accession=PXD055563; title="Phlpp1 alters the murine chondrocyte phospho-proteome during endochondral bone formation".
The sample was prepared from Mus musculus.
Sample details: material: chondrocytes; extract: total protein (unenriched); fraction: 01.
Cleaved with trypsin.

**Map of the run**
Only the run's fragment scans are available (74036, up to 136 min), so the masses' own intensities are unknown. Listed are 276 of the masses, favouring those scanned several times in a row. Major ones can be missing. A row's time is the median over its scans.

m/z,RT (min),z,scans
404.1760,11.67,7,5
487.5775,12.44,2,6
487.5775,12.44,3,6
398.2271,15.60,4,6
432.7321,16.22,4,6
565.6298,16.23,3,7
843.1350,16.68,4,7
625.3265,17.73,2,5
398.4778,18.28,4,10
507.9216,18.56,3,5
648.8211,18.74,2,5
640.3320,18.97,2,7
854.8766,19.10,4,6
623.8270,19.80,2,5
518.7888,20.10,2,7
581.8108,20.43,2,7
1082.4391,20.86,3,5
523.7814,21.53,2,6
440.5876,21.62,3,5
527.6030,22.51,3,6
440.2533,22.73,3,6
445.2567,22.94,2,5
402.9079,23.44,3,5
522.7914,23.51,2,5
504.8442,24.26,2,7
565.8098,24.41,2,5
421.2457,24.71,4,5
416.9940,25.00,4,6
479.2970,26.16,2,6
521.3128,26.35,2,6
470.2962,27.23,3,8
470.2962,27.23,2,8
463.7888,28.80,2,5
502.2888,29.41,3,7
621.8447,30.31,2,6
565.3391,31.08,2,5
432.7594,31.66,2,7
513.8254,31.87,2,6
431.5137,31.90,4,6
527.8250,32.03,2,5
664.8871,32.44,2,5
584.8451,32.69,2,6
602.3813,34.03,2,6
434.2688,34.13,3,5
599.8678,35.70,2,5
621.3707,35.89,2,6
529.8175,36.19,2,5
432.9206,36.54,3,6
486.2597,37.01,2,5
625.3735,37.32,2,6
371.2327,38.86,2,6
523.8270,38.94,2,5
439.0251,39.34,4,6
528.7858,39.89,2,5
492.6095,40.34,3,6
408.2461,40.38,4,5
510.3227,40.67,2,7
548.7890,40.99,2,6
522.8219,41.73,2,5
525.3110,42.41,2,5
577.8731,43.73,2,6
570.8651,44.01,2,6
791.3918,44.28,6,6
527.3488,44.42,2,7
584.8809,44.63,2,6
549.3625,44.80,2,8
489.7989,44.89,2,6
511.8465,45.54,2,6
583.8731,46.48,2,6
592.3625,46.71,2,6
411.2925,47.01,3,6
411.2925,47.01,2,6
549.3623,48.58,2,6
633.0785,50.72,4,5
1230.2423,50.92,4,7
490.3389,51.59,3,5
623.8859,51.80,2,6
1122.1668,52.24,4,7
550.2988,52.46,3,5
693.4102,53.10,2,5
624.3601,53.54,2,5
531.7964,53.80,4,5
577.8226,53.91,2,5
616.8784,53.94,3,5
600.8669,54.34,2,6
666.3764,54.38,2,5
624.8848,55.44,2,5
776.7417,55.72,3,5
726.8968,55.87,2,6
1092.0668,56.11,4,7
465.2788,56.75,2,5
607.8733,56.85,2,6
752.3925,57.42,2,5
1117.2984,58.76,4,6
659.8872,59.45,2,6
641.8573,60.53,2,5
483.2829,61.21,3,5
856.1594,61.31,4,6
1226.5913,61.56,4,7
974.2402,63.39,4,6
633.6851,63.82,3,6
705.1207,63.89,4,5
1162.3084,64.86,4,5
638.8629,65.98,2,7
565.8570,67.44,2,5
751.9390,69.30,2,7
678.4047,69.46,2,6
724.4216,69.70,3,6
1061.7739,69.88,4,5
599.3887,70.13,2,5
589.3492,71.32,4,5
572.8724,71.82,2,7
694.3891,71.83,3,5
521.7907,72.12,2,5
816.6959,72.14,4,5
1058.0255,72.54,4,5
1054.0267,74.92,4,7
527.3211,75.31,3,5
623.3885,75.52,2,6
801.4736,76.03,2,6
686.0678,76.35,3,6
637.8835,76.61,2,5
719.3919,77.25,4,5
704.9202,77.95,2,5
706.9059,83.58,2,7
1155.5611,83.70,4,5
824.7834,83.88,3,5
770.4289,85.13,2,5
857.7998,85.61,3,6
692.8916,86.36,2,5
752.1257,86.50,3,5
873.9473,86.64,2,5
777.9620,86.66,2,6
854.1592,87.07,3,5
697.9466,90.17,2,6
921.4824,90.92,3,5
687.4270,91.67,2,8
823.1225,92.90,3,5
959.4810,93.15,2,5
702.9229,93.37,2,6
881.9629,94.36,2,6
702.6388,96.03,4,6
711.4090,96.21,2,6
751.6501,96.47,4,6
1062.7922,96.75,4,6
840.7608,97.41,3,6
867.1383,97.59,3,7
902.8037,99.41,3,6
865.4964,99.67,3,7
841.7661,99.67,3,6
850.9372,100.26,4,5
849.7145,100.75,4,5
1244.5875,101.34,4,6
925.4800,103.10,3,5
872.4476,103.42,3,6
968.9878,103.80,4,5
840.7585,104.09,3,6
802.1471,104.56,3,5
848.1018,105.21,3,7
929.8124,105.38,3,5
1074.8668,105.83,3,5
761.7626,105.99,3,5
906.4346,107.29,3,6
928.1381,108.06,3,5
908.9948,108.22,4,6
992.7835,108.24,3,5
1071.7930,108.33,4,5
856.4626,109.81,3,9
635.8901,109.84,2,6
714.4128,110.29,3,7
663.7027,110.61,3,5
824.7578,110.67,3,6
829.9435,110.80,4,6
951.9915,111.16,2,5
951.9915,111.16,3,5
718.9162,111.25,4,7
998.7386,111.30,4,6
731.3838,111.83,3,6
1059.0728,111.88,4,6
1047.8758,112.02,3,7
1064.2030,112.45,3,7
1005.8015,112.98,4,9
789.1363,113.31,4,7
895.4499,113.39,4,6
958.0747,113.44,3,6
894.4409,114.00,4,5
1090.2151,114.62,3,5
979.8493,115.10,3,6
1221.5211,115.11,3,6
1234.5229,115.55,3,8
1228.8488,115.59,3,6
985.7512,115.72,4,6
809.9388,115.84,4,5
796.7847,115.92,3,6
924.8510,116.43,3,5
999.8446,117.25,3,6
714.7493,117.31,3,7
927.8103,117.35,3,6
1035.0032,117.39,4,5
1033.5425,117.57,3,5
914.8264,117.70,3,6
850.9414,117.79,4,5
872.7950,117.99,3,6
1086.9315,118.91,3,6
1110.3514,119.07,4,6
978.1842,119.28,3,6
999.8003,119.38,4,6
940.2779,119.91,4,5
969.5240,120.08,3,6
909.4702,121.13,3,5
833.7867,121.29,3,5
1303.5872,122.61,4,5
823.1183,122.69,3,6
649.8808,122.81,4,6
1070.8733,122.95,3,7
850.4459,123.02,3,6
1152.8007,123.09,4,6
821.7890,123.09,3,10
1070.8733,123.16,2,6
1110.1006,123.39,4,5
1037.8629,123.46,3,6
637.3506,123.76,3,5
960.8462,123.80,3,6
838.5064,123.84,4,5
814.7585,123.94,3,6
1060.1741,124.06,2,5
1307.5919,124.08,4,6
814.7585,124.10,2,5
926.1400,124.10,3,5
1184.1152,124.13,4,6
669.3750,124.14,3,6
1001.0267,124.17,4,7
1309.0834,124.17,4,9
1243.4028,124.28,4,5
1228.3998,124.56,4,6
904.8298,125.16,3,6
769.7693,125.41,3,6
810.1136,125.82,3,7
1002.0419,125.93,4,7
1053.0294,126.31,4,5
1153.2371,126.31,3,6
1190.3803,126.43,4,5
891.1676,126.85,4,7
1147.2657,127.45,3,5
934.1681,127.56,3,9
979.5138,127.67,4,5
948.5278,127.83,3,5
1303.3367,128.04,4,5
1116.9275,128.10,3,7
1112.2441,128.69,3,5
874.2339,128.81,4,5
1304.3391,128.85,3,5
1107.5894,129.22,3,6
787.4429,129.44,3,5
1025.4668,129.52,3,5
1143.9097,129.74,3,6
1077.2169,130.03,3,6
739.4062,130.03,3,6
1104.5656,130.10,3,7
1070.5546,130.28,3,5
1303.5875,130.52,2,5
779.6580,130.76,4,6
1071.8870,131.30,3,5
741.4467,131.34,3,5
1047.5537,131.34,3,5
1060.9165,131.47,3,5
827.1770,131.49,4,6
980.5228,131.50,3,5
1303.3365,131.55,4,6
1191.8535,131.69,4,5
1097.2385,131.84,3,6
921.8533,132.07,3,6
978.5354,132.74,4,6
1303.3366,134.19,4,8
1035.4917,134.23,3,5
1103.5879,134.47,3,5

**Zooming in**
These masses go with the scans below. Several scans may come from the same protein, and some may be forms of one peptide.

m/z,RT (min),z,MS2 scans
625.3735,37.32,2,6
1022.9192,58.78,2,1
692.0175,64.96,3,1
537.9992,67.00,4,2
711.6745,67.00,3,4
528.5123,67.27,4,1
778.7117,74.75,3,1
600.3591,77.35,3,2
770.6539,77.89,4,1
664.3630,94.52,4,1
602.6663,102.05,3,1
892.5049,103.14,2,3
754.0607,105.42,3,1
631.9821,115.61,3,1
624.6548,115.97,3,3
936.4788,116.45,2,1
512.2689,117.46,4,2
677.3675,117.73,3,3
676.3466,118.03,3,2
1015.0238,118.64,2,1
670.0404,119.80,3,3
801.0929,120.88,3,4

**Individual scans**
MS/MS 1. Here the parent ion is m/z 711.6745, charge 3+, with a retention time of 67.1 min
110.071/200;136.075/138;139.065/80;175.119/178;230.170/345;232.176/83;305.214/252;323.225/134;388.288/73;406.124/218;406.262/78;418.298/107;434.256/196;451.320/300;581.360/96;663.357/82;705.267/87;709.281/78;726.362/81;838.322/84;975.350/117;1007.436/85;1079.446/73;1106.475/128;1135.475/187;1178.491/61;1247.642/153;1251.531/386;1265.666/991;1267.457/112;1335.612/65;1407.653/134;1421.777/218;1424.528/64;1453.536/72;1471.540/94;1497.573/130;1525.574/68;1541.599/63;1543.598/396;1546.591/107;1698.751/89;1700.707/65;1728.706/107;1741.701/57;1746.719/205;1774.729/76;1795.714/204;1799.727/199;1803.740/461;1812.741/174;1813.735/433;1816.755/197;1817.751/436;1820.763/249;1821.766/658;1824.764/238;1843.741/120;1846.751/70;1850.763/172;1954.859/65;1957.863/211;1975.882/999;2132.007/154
Proposed peptide: unidentified

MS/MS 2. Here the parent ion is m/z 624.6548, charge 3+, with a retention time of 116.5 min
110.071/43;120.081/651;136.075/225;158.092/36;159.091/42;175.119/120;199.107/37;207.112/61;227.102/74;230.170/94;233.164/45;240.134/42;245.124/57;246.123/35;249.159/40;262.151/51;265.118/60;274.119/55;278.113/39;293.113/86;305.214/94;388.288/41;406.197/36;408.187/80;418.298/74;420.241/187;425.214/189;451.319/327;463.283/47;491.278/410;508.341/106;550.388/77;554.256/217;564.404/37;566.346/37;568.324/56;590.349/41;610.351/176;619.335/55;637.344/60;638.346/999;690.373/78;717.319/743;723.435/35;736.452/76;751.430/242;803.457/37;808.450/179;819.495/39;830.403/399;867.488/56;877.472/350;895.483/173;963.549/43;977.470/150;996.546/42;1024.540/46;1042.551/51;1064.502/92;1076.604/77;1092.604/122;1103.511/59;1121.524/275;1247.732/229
Proposed peptide: [+304.2071]-DAFLGSFLYEYSR
Confidence in the match: 0.99
From: Albumin (ALB, P02769, Bos taurus), a common contaminant
Fragment ions:
175.12 → y1
262.15 → y2
425.21 → y3
554.26 → y4
717.32 → y5
830.40 → y6
977.47 → y7
1064.50 → y8
1121.52 → y9
420.24 → b1
491.28 → b2
638.35 → b3
751.43 → b4
808.45 → b5
895.48 → b6
1042.55 → b7
158.09 → y1-NH3
245.12 → y2-NH3
408.19 → y3-NH3
1103.51 → y9-H2O
877.47 → b6-H2O
1024.54 → b7-H2O
463.28 → a2
610.35 → a3
723.44 → a4
867.49 → a6
265.12 → internal YE-CO
293.11 → internal YE
406.20 → internal LYE
120.08 → immonium F
136.08 → immonium Y
305.21 → cleaved tag

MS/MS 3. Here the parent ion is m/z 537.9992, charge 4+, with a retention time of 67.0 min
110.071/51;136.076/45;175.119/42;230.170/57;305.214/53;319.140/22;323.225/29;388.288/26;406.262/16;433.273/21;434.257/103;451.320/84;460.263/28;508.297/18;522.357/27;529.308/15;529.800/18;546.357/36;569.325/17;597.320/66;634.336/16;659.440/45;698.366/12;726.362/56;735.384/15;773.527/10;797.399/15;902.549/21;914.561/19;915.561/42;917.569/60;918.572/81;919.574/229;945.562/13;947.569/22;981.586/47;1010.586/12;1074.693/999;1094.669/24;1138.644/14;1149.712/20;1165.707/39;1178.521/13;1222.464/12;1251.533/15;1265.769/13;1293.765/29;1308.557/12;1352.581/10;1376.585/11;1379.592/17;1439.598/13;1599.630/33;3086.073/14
Proposed peptide: [+304.2071]-EYEATLEEC[+57.0215]C[+57.0215]AK[+304.2071] + a calcium ion in place of two protons (+37.947 Da) (site open)
Confidence in the match: 0.90
From: Albumin (ALB, P02769, Bos taurus), a common contaminant
Fragment ions:
451.32 → y1
522.36 → y2
1251.53 → y7
1352.58 → y8
434.26 → b1
597.32 → b2
726.36 → b3
797.40 → b4
1178.52 → b7
406.26 → a1
569.33 → a2
698.37 → a3
136.08 → immonium Y
305.21 → cleaved tag

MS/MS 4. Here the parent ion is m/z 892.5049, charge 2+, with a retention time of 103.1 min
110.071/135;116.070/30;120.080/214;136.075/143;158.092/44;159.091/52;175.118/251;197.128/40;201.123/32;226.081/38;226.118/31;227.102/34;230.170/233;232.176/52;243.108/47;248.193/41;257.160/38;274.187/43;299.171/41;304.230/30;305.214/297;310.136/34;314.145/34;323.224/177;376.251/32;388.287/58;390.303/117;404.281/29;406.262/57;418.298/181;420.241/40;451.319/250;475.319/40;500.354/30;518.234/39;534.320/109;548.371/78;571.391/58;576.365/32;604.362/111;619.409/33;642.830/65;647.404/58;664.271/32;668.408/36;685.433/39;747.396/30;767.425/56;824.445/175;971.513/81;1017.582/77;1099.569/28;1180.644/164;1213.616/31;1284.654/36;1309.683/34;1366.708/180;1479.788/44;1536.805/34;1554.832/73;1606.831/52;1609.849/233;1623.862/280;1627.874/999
Proposed peptide: [+304.2071]-LGEYGFQNALIVR
Confidence in the match: 0.85
Lower-ranked matches: [+304.2071]-LGEYGFQNAILVR [0.15]
From: Albumin (ALB, P02769, Bos taurus), a common contaminant
Fragment ions (top candidate):
175.12 → y1
274.19 → y2
500.35 → y4
571.39 → y5
685.43 → y6
1017.58 → y9
1180.64 → y10
1309.68 → y11
1366.71 → y12
418.30 → b1
475.32 → b2
604.36 → b3
767.43 → b4
824.45 → b5
971.51 → b6
1099.57 → b7
1213.62 → b8
1284.65 → b9
158.09 → y1-NH3
257.16 → y2-NH3
668.41 → y6-NH3
390.30 → a1
576.37 → a3
299.17 → internal NAL
314.15 → internal QNA
120.08 → immonium F
136.08 → immonium Y
305.21 → cleaved tag

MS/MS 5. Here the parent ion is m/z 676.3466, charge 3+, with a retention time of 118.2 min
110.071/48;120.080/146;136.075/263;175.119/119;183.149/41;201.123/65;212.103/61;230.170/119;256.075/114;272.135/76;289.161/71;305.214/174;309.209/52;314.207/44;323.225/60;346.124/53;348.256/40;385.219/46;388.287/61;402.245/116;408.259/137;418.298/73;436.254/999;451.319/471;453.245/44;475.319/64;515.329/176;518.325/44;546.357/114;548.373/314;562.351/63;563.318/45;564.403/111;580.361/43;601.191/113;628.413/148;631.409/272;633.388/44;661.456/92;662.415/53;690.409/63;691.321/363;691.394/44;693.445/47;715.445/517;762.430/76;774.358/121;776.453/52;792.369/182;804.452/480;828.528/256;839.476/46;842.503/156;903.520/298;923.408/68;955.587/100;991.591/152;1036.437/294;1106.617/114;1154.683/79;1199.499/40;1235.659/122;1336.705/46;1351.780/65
Proposed peptide: [+304.2071]-MP[+15.9949]C[+57.0215]T[-18.0106]EDYLSLILNR
Confidence in the match: 0.85
Lower-ranked matches: another sequence or form [0.15]
From: Albumin (ALB, P02769, Bos taurus), a common contaminant
Fragment ions:
175.12 → y1
289.16 → y2
402.25 → y3
515.33 → y4
628.41 → y5
715.45 → y6
828.53 → y7
991.59 → y8
1106.62 → y9
1235.66 → y10
436.25 → b1
792.37 → b4
1036.44 → b6
1199.50 → b7
272.14 → y2-NH3
385.22 → y3-NH3
691.32 → b3-H2O
774.36 → b4-H2O
408.26 → a1
201.12 → internal LS
314.21 → internal LSL
601.19 → internal P[+15.9949]C[+57.0215]T[-18.0106]ED
136.08 → immonium Y
305.21 → cleaved tag

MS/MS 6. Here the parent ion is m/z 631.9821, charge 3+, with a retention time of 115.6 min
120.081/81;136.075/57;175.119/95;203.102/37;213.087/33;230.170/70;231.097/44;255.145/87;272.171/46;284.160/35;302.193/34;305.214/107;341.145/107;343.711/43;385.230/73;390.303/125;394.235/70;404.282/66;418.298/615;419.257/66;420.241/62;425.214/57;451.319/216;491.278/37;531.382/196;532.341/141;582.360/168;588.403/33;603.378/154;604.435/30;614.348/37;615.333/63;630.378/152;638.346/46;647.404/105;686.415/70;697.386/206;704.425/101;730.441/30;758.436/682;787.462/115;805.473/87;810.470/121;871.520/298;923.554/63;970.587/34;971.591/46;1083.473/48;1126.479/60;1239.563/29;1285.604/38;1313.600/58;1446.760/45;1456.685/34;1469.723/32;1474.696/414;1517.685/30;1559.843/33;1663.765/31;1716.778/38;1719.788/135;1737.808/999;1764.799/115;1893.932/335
Proposed peptide: not identified

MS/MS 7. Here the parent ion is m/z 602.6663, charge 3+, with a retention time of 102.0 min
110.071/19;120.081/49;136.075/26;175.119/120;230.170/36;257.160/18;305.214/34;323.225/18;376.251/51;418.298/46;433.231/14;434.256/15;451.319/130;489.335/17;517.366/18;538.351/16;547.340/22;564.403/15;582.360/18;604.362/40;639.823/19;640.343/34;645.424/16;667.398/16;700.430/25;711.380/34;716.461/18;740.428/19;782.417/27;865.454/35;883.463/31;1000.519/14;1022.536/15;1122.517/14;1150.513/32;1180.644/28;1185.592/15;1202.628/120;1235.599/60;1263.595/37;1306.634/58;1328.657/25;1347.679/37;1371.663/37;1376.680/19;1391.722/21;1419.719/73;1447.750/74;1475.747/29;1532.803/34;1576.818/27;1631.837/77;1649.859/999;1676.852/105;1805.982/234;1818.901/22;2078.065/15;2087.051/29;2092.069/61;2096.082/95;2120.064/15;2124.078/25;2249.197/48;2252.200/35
Relative to scan 4, this peptide measures about 21.98 Da heavier. Shared peaks include that scan's b1, y1 and y10. Moved by the same mass: scan 4's b8 to 1235.60, b9 to 1306.63.
Proposed peptide: [+304.2071]-LGEYGFQNALIVR with a sodium ion in place of a proton (+21.982 Da); the site is not settled
Confidence in the match: 0.70
Lower-ranked matches: [+304.2071]-LGEYGFQNAILVR plus a sodium ion in place of a proton (+21.982 Da), site not determined [0.20]
From: Albumin (ALB, P02769, Bos taurus), a common contaminant
Fragment ions (top candidate):
175.12 → y1
1180.64 → y10
418.30 → b1
1235.60 → b8
1306.63 → b9
1419.72 → b10
1532.80 → b11
257.16 → y2-NH3
1371.66 → y12-NH3
1391.72 → a10
1805.98 → p
120.08 → immonium F
136.08 → immonium Y
305.21 → cleaved tag

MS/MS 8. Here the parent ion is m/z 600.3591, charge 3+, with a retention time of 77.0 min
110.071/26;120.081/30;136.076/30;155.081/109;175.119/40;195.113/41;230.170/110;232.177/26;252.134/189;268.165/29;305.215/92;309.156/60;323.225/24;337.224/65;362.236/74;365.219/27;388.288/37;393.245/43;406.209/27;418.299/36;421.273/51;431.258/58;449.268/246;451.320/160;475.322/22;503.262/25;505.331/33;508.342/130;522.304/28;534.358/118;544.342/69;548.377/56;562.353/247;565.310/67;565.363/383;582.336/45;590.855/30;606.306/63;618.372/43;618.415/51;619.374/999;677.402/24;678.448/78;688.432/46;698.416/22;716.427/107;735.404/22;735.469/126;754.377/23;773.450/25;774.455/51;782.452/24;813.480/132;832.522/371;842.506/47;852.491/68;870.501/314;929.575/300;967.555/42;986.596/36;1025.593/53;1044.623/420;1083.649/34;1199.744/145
Proposed peptide: [+304.2071]-GSLGPPGPPGLGGK[+304.2071]
Confidence in the match: 0.99
From: Collagen, type IX, alpha 3 (Col9a3, A2ACT7)
Fragment ions:
451.32 → y1
508.34 → y2
565.36 → y3
678.45 → y4
735.47 → y5
832.52 → y6
929.58 → y7
986.60 → y8
1083.65 → y9
590.86 → y10++
362.24 → b1
449.27 → b2
562.35 → b3
619.37 → b4
716.43 → b5
813.48 → b6
870.50 → b7
967.56 → b8
582.34 → y10-NH3++
431.26 → b2-H2O
544.34 → b3-H2O
698.42 → b5-H2O
852.49 → b7-H2O
421.27 → a2
534.36 → a3
688.43 → a5
842.51 → a7
155.08 → internal GP
195.11 → internal PP
252.13 → internal GPP
268.17 → internal LGP
309.16 → internal GPPG
365.22 → internal LGPP
406.21 → internal PGPPG
503.26 → internal PPGPPG
305.22 → cleaved tag

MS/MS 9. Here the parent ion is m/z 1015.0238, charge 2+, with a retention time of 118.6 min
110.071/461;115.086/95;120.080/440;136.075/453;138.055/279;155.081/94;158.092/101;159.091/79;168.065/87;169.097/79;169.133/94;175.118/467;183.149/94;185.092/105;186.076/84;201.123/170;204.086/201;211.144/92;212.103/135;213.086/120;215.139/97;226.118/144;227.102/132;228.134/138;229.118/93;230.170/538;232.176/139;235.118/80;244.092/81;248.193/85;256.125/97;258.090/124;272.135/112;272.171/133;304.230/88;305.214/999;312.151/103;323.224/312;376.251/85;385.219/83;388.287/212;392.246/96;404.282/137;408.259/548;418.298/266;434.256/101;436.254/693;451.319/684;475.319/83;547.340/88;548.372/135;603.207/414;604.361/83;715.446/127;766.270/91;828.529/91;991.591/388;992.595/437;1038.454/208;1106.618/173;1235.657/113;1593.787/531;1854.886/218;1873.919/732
Relative to scan 5, the neutral mass is about 2.02 Da heavier. Recurring here: scan 5's b1, y1, y6, y7, y8, y9 and y10. Moved by the same mass: that scan's b6 to 1038.45.
Proposed peptide: [+304.2071]-MPC[+57.0215]TEDYLSLILNR
Confidence in the match: 0.99
From: Albumin (ALB, P02769, Bos taurus), a common contaminant
Fragment ions:
175.12 → y1
715.45 → y6
828.53 → y7
991.59 → y8
1106.62 → y9
1235.66 → y10
1593.79 → y13
436.25 → b1
1038.45 → b6
158.09 → y1-NH3
272.14 → y2-NH3
385.22 → y3-NH3
408.26 → a1
603.21 → internal PC[+57.0215]TED
766.27 → internal PC[+57.0215]TEDY
136.08 → immonium Y
305.21 → cleaved tag
992.60 → y8 M+1

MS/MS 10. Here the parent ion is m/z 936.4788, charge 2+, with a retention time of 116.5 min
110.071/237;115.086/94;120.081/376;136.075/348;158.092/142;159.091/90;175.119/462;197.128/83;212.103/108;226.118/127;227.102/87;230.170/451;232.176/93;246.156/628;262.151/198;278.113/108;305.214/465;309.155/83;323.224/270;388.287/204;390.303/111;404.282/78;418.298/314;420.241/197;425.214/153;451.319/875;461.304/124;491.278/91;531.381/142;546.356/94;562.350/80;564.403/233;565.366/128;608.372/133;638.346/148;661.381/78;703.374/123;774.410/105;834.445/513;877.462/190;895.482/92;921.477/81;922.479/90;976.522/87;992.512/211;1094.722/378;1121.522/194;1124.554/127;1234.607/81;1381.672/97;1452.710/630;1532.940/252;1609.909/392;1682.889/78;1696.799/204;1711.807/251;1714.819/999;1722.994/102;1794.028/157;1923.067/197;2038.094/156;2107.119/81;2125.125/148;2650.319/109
Same neutral mass as scan 2, in a different charge state and at about the same time. Recurring here: scan 2's b1, b2, b3, b6, y1, y2, y3 and y9.
Proposed peptide: [+304.2071]-DAFLGSFLYEYSR
Confidence in the match: 0.99
From: Albumin (ALB, P02769, Bos taurus), a common contaminant
Fragment ions:
175.12 → y1
262.15 → y2
425.21 → y3
1121.52 → y9
1234.61 → y10
1381.67 → y11
1452.71 → y12
420.24 → b1
491.28 → b2
638.35 → b3
895.48 → b6
158.09 → y1-NH3
120.08 → immonium F
136.08 → immonium Y
305.21 → cleaved tag

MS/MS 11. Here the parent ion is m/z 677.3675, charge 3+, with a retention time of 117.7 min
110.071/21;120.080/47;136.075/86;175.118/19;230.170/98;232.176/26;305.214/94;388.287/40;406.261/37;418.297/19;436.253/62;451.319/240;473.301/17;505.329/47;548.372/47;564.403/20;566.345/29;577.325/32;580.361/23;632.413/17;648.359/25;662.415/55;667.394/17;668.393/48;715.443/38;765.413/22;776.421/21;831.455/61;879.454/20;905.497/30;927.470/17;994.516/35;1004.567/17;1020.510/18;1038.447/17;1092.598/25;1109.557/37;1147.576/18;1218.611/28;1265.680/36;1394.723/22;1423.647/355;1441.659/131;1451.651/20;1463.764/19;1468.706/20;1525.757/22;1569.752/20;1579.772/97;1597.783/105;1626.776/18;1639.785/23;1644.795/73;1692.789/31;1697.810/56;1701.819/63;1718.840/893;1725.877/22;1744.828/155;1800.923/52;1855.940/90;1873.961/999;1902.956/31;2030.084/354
Proposed peptide: no peptide assigned

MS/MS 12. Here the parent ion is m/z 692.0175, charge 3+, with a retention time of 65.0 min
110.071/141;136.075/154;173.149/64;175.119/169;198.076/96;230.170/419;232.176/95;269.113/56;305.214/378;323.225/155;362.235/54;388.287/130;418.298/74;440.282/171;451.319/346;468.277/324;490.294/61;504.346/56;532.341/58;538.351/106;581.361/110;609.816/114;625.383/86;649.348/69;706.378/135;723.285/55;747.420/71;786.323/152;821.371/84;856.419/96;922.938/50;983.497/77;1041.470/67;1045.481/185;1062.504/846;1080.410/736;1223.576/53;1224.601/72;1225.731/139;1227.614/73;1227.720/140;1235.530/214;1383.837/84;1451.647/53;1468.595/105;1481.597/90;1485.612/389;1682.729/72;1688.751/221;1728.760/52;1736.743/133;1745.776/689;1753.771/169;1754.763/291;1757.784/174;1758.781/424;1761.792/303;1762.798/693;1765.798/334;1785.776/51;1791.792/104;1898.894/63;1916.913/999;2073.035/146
Proposed peptide: [+304.2071]-YIC[+57.0215]DNQDTISSK[+304.2071] with a sodium ion in place of a proton (+21.982 Da); the site is not settled
Confidence in the match: 0.40
Lower-ranked matches: another sequence or form [0.60]
From: Albumin (ALB, P02769, Bos taurus), a common contaminant, if the peptide is right
Fragment ions:
451.32 → y1
538.35 → y2
625.38 → y3
609.82 → y8++
468.28 → b1
581.36 → b2
856.42 → b4
1235.53 → b7
440.28 → a1
136.08 → immonium Y
305.21 → cleaved tag

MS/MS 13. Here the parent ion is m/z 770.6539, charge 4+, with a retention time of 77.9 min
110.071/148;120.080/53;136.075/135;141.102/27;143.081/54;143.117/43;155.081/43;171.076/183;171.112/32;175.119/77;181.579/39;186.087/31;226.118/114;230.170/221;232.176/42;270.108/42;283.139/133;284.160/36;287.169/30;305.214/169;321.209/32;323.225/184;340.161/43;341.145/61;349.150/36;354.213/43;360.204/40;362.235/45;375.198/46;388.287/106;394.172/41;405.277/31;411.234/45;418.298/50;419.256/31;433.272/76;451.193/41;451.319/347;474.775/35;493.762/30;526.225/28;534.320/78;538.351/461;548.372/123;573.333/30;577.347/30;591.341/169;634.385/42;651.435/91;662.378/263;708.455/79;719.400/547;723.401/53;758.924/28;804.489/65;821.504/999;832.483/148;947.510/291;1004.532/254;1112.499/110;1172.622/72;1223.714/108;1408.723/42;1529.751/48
Proposed peptide: [+304.2071]-GATGAGLDGPAGDQGYQGPQGVP[+15.9949]GISK[+304.2071]
Confidence in the match: 0.75
Lower-ranked matches: another sequence or form [0.25]
From: Collagen, type IX, alpha 3 (Col9a3, A2ACT7), if the peptide is right
Fragment ions:
451.32 → y1
538.35 → y2
651.44 → y3
708.46 → y4
821.50 → y5
362.24 → b1
433.27 → b2
534.32 → b3
591.34 → b4
662.38 → b5
719.40 → b6
832.48 → b7
947.51 → b8
1004.53 → b9
1172.62 → b11
1529.75 → b15
573.33 → b4-H2O
405.28 → a2
634.39 → a5
804.49 → a7
143.08 → internal P[+15.9949]G-CO
143.12 → internal GL-CO
155.08 → internal GP
171.08 → internal P[+15.9949]G
171.11 → internal GL
186.09 → internal QG
226.12 → internal PQ
270.11 → internal DGP
283.14 → internal QGP
284.16 → internal P[+15.9949]GI
340.16 → internal GPQG
341.15 → internal DGPA
349.15 → internal QGY
526.23 → internal PAGDQG
136.08 → immonium Y
305.21 → cleaved tag

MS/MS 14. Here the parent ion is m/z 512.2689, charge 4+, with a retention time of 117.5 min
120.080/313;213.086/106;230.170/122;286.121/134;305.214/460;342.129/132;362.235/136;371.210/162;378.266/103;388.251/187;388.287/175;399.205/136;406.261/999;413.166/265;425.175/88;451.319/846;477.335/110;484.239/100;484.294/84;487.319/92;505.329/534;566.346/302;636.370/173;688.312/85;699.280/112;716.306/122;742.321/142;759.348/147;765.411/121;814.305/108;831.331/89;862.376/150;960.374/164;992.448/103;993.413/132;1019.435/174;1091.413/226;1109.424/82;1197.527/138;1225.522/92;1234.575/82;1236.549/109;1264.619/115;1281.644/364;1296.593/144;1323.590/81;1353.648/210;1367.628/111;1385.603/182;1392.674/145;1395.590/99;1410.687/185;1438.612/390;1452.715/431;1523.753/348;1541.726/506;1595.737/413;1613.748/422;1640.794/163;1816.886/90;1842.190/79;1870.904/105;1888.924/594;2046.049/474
Proposed peptide: no reliable match

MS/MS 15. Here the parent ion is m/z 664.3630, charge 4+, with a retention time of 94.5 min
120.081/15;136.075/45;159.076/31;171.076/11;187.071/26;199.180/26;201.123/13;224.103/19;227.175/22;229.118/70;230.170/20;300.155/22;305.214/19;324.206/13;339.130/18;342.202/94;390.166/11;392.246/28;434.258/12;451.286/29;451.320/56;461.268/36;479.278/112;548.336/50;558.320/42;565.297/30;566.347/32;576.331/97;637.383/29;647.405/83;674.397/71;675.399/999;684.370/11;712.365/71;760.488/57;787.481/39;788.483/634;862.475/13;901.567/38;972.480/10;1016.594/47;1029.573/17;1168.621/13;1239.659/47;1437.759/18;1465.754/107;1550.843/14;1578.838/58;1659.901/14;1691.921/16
Proposed peptide: [+304.2071]-RHPYFYAPELLYYAN[+0.9840]K[+304.2071]
Confidence in the match: 0.90
From: Albumin (ALB, P02769, Bos taurus), a common contaminant
Fragment ions:
451.32 → y1
566.35 → y2
637.38 → y3
1168.62 → b6
1239.66 → b7
1465.75 → b9
1578.84 → b10
1691.92 → b11
548.34 → y2-H2O
1437.76 → a9
1550.84 → a10
120.08 → immonium F
136.08 → immonium Y
305.21 → cleaved tag

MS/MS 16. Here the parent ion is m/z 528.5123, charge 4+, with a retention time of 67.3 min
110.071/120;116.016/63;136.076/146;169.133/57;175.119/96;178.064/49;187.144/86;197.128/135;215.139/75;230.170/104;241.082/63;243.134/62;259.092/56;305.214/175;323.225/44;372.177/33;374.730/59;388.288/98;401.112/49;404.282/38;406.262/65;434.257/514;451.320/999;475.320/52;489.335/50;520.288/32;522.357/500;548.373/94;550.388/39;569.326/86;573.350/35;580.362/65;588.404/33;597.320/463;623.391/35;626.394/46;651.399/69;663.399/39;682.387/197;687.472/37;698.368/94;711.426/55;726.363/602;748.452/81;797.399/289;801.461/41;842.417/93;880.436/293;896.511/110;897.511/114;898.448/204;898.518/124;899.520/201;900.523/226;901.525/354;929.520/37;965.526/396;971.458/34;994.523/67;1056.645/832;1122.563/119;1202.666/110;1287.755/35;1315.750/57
Compared with scan 3, this peptide measures about 37.95 Da lighter. Shared peaks include scan 3's b1, b2, b3, b4, y1 and y2.
Proposed peptide: [+304.2071]-EYEATLEEC[+57.0215]C[+57.0215]AK[+304.2071]
Confidence in the match: 0.99
From: Albumin (ALB, P02769, Bos taurus), a common contaminant
Fragment ions:
451.32 → y1
522.36 → y2
682.39 → y3
842.42 → y4
971.46 → y5
434.26 → b1
597.32 → b2
726.36 → b3
797.40 → b4
898.45 → b5
880.44 → b5-H2O
1122.56 → b7-H2O
406.26 → a1
569.33 → a2
698.37 → a3
187.14 → internal TL-CO
197.13 → internal TL-H2O
215.14 → internal TL
241.08 → internal EE-H2O
243.13 → internal LE
259.09 → internal EE
372.18 → internal LEE
136.08 → immonium Y
305.21 → cleaved tag

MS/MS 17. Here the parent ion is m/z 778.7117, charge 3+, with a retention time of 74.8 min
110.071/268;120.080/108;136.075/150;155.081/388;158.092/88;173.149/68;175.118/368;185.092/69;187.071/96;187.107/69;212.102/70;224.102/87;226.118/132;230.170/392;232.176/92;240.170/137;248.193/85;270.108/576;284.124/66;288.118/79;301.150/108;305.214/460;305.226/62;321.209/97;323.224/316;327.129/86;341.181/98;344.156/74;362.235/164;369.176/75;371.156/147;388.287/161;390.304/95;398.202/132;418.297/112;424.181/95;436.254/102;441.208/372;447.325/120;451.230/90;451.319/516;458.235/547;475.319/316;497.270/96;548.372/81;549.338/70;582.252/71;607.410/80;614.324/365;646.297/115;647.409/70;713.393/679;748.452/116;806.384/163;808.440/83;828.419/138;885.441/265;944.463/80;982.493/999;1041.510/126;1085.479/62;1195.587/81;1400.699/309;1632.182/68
Proposed peptide: TGELGEAGPSGEPGIPGDVGVPGER
Confidence in the match: 0.90
From: Collagen, type IX, alpha 3 (Col9a3, A2ACT7)
Fragment ions:
175.12 → y1
458.24 → y4
614.32 → y6
713.39 → y7
828.42 → y8
885.44 → y9
982.49 → y10
288.12 → b3
1085.48 → b12
158.09 → y1-NH3
344.16 → y3-NH3
441.21 → y4-NH3
270.11 → b3-H2O
226.12 → internal AGP
284.12 → internal GEP
369.18 → internal PGDV
371.16 → internal PSGE

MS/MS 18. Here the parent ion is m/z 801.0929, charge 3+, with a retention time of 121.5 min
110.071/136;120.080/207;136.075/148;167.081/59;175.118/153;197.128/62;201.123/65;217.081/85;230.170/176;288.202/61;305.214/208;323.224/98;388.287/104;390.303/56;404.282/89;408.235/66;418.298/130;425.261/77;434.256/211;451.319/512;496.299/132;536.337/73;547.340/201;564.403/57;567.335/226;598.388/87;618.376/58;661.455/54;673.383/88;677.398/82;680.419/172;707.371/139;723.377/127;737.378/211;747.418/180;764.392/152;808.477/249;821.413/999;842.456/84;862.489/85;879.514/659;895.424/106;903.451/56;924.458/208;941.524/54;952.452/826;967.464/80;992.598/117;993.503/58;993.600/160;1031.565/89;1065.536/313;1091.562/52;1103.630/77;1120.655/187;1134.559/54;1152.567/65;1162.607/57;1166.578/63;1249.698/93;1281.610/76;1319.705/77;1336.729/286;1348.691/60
Proposed peptide: [+304.2071]-ELC[+57.0215]GGMISEQIAQLAAHLR
Confidence in the match: 0.99
From: Collagen, type IX, alpha 3 (Col9a3, A2ACT7)
Fragment ions:
175.12 → y1
288.20 → y2
425.26 → y3
496.30 → y4
567.34 → y5
680.42 → y6
808.48 → y7
879.51 → y8
992.60 → y9
1120.66 → y10
1249.70 → y11
1336.73 → y12
434.26 → b1
547.34 → b2
707.37 → b3
764.39 → b4
821.41 → b5
952.45 → b6
1065.54 → b7
1152.57 → b8
1281.61 → b9
408.24 → y3-NH3
862.49 → y8-NH3
1103.63 → y10-NH3
1319.71 → y12-NH3
1134.56 → b8-H2O
924.46 → a6
201.12 → internal IS
217.08 → internal SE
110.07 → immonium H
305.21 → cleaved tag

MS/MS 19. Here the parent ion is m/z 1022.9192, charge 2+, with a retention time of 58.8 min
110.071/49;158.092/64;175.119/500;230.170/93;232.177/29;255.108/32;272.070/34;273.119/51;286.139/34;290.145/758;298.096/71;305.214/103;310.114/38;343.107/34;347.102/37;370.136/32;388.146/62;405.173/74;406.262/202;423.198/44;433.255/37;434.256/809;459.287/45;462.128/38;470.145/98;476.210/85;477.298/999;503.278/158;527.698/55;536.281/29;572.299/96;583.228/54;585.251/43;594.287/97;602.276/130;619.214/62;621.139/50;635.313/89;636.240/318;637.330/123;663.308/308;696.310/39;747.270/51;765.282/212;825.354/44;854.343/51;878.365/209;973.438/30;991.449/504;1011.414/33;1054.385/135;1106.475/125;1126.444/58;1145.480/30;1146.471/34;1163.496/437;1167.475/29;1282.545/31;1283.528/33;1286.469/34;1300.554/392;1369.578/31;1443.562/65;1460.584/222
Proposed peptide: [+304.2071]-EC[+47.9847]C[+57.0215]HGDLLEC[+57.0215]ADDR
Confidence in the match: 0.90
From: Albumin (ALB, P02769, Bos taurus), a common contaminant
Fragment ions:
175.12 → y1
290.15 → y2
405.17 → y3
476.21 → y4
636.24 → y5
765.28 → y6
878.37 → y7
991.45 → y8
1106.48 → y9
1163.50 → y10
1300.55 → y11
1460.58 → y12
434.26 → b1
585.25 → b2
1054.39 → b6
1167.48 → b7
158.09 → y1-NH3
273.12 → y2-NH3
388.15 → y3-NH3
619.21 → y5-NH3
747.27 → y6-H2O
973.44 → y8-H2O
1145.48 → y10-H2O
1146.47 → y10-NH3
1282.55 → y11-H2O
1283.53 → y11-NH3
1443.56 → y12-NH3
406.26 → a1
286.14 → internal GDL
298.10 → internal C[+57.0215]H
310.11 → internal HGD
347.10 → internal C[+57.0215]AD
423.20 → internal HGDL
462.13 → internal C[+57.0215]ADD
470.15 → internal C[+57.0215]HGD
110.07 → immonium H
305.21 → cleaved tag

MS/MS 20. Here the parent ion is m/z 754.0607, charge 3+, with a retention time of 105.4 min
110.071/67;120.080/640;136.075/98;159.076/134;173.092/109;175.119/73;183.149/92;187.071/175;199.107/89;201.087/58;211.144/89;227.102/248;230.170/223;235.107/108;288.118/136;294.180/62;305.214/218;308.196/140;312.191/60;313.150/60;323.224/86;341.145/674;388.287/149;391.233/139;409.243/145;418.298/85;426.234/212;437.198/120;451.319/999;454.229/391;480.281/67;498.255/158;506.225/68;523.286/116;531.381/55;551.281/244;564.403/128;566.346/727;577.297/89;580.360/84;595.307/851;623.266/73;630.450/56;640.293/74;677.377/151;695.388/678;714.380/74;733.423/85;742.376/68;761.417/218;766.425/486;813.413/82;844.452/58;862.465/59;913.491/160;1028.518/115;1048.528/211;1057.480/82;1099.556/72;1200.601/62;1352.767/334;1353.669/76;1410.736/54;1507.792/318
Proposed peptide: DAIPENLPPLTADFAEDK[+304.2071]
Confidence in the match: 0.99
From: Albumin (ALB, P02769, Bos taurus), a common contaminant
Fragment ions:
451.32 → y1
566.35 → y2
695.39 → y3
766.43 → y4
913.49 → y5
1028.52 → y6
1099.56 → y7
1200.60 → y8
1410.74 → y10
1507.79 → y11
187.07 → b2
640.29 → b6
677.38 → y3-H2O
623.27 → b6-NH3
159.08 → a2
173.09 → internal TA
183.15 → internal IP-CO
199.11 → internal PE-CO
201.09 → internal AE
211.14 → internal IP
227.10 → internal PE
288.12 → internal TAD
294.18 → internal PLT-H2O
308.20 → internal LPP
312.19 → internal PLT
341.15 → internal PEN
409.24 → internal PPLT
454.23 → internal IPEN
480.28 → internal PPLTA
498.26 → internal PLTAD
551.28 → internal PENLP
595.31 → internal PPLTAD
120.08 → immonium F
305.21 → cleaved tag

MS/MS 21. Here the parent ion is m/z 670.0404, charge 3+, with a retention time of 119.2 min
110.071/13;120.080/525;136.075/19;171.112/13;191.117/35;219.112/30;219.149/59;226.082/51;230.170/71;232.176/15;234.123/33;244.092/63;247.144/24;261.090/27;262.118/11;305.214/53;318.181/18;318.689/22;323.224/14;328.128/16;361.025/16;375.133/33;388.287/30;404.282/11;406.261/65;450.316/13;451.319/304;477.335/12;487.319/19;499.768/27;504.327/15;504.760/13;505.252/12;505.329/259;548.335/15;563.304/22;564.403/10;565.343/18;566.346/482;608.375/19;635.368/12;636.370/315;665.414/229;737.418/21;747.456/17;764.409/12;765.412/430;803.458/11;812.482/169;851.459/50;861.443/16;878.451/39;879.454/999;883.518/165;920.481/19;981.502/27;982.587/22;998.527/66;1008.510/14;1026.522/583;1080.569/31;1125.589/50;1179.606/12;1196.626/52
Proposed peptide: [+304.2071]-TVMENFVAFVDK[+304.2071]
Confidence in the match: 0.99
From: Albumin (ALB, P02769, Bos taurus), a common contaminant
Fragment ions:
451.32 → y1
566.35 → y2
665.41 → y3
812.48 → y4
883.52 → y5
982.59 → y6
406.26 → b1
505.33 → b2
636.37 → b3
765.41 → b4
879.45 → b5
1026.52 → b6
1125.59 → b7
1196.63 → b8
548.34 → y2-H2O
487.32 → b2-H2O
861.44 → b5-H2O
1008.51 → b6-H2O
1179.61 → b8-NH3
477.34 → a2
608.38 → a3
737.42 → a4
851.46 → a5
998.53 → a6
171.11 → internal VA
191.12 → internal AF-CO
219.11 → internal AF
219.15 → internal FV-CO
226.08 → internal EN-H2O
234.12 → internal NF-CO
244.09 → internal EN
247.14 → internal FV
261.09 → internal ME
262.12 → internal NF
318.18 → internal FVA
375.13 → internal MEN
120.08 → immonium F
305.21 → cleaved tag

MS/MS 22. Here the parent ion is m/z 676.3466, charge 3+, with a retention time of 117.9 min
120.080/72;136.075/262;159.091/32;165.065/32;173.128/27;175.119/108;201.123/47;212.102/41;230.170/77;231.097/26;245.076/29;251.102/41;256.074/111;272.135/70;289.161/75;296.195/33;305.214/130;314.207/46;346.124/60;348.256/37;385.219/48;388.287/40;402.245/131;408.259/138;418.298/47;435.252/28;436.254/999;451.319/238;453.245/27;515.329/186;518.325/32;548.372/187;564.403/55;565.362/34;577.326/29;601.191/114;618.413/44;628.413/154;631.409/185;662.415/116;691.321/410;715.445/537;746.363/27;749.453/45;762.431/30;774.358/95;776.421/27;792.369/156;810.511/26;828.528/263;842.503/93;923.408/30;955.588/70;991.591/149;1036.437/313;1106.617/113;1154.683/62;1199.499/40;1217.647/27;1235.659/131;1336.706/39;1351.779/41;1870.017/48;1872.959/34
The same precursor as scan 5 and at about the same time. Recurring here: that scan's y3, y4, y5, y6, y7, y8, y9 and y10.
Proposed peptide: [+304.2071]-MP[+15.9949]C[+57.0215]T[-18.0106]EDYLSLILNR
Confidence in the match: 0.85
Lower-ranked matches: another sequence or form [0.15]
From: Albumin (ALB, P02769, Bos taurus), a common contaminant
Fragment ions:
175.12 → y1
289.16 → y2
402.25 → y3
515.33 → y4
628.41 → y5
715.45 → y6
828.53 → y7
991.59 → y8
1106.62 → y9
1235.66 → y10
436.25 → b1
792.37 → b4
1036.44 → b6
1199.50 → b7
272.14 → y2-NH3
385.22 → y3-NH3
810.51 → y7-H2O
1217.65 → y10-H2O
691.32 → b3-H2O
774.36 → b4-H2O
408.26 → a1
173.13 → internal LS-CO
201.12 → internal LS
245.08 → internal ED
296.20 → internal LSL-H2O
314.21 → internal LSL
601.19 → internal P[+15.9949]C[+57.0215]T[-18.0106]ED
136.08 → immonium Y
305.21 → cleaved tag

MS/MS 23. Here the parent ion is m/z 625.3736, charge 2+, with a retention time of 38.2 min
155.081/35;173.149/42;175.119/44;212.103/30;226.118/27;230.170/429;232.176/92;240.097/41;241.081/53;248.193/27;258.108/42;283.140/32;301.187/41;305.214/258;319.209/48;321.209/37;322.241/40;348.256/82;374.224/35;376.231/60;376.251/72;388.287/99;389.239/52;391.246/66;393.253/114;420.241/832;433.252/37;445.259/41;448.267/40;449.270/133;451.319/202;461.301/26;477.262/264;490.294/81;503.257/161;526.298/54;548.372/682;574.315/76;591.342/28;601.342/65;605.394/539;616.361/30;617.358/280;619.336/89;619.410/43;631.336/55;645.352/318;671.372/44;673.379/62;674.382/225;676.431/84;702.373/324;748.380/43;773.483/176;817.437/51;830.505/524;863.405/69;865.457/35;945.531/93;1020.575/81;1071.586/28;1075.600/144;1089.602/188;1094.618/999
Proposed peptide: [+304.2071]-DGPAGPK[+304.2071]
Confidence in the match: 0.99
From: Collagen, type IX, alpha 3 (Col9a3, A2ACT7)
Fragment ions:
451.32 → y1
548.37 → y2
605.39 → y3
676.43 → y4
773.48 → y5
830.51 → y6
420.24 → b1
477.26 → b2
574.32 → b3
645.35 → b4
702.37 → b5
449.27 → a2
617.36 → a4
674.38 → a5
155.08 → internal GP
226.12 → internal GPA
283.14 → internal GPAG
305.21 → cleaved tag

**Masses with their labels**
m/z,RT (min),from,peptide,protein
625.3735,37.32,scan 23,[+304.2071]-DGPAGPK[+304.2071],Col9a3
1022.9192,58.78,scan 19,[+304.2071]-EC[+47.9847]C[+57.0215]HGDLLEC[+57.0215]ADDR,"ALB of Bos taurus, a contaminant"
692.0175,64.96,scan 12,[+304.2071]-YIC[+57.0215]DNQDTISSK[+304.2071] with a sodium ion in place of a proton (+21.982 Da); the site is not settled (only a guess),"ALB of Bos taurus, a contaminant, if the peptide is right"
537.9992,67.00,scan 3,"[+304.2071]-EYEATLEEC[+57.0215]C[+57.0215]AK[+304.2071] plus a calcium ion in place of two protons (+37.947 Da), site not determined","ALB of Bos taurus, a contaminant"
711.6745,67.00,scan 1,no label,-
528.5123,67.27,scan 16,[+304.2071]-EYEATLEEC[+57.0215]C[+57.0215]AK[+304.2071],"ALB of Bos taurus, a contaminant"
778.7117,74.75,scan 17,TGELGEAGPSGEPGIPGDVGVPGER,Col9a3
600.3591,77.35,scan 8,[+304.2071]-GSLGPPGPPGLGGK[+304.2071],Col9a3
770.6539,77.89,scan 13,[+304.2071]-GATGAGLDGPAGDQGYQGPQGVP[+15.9949]GISK[+304.2071] (uncertain),"Col9a3, if the peptide is right"
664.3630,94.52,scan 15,[+304.2071]-RHPYFYAPELLYYAN[+0.9840]K[+304.2071],"ALB of Bos taurus, a contaminant"
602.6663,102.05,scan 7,"[+304.2071]-LGEYGFQNALIVR, carrying a sodium ion in place of a proton (+21.982 Da) at an undetermined site (I or L uncertain)","ALB of Bos taurus, a contaminant"
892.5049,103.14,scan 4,[+304.2071]-LGEYGFQNALIVR,"ALB of Bos taurus, a contaminant"
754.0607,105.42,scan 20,DAIPENLPPLTADFAEDK[+304.2071],"ALB of Bos taurus, a contaminant"
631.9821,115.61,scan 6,no label,-
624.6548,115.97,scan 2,[+304.2071]-DAFLGSFLYEYSR,"ALB of Bos taurus, a contaminant"
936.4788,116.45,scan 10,[+304.2071]-DAFLGSFLYEYSR,"ALB of Bos taurus, a contaminant"
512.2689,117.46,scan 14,no label,-
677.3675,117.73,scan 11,no label,-
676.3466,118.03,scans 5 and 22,[+304.2071]-MP[+15.9949]C[+57.0215]T[-18.0106]EDYLSLILNR,"ALB of Bos taurus, a contaminant"
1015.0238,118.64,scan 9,[+304.2071]-MPC[+57.0215]TEDYLSLILNR,"ALB of Bos taurus, a contaminant"
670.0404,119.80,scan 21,[+304.2071]-TVMENFVAFVDK[+304.2071],"ALB of Bos taurus, a contaminant"
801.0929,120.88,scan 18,[+304.2071]-ELC[+57.0215]GGMISEQIAQLAAHLR,Col9a3

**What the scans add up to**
- Scans 2, 3, 4, 5, 7, 9, 10, 15, 16, 19, 20, 21 and 22: 8 peptides of Albumin (ALB, P02769, Bos taurus), a common contaminant. These scans cover residues 168-183, 267-280, 319-336, 347-359, 375-386, 421-433, 469-482 and 569-580 of its 607 residues. Scan 12 may belong here too.
- Scans 8, 17, 18 and 23: 4 peptides of Collagen, type IX, alpha 3 (Col9a3, A2ACT7). These scans cover residues 87-93, 100-113, 350-374 and 523-541 of its 680 residues. Scan 13 may belong here too.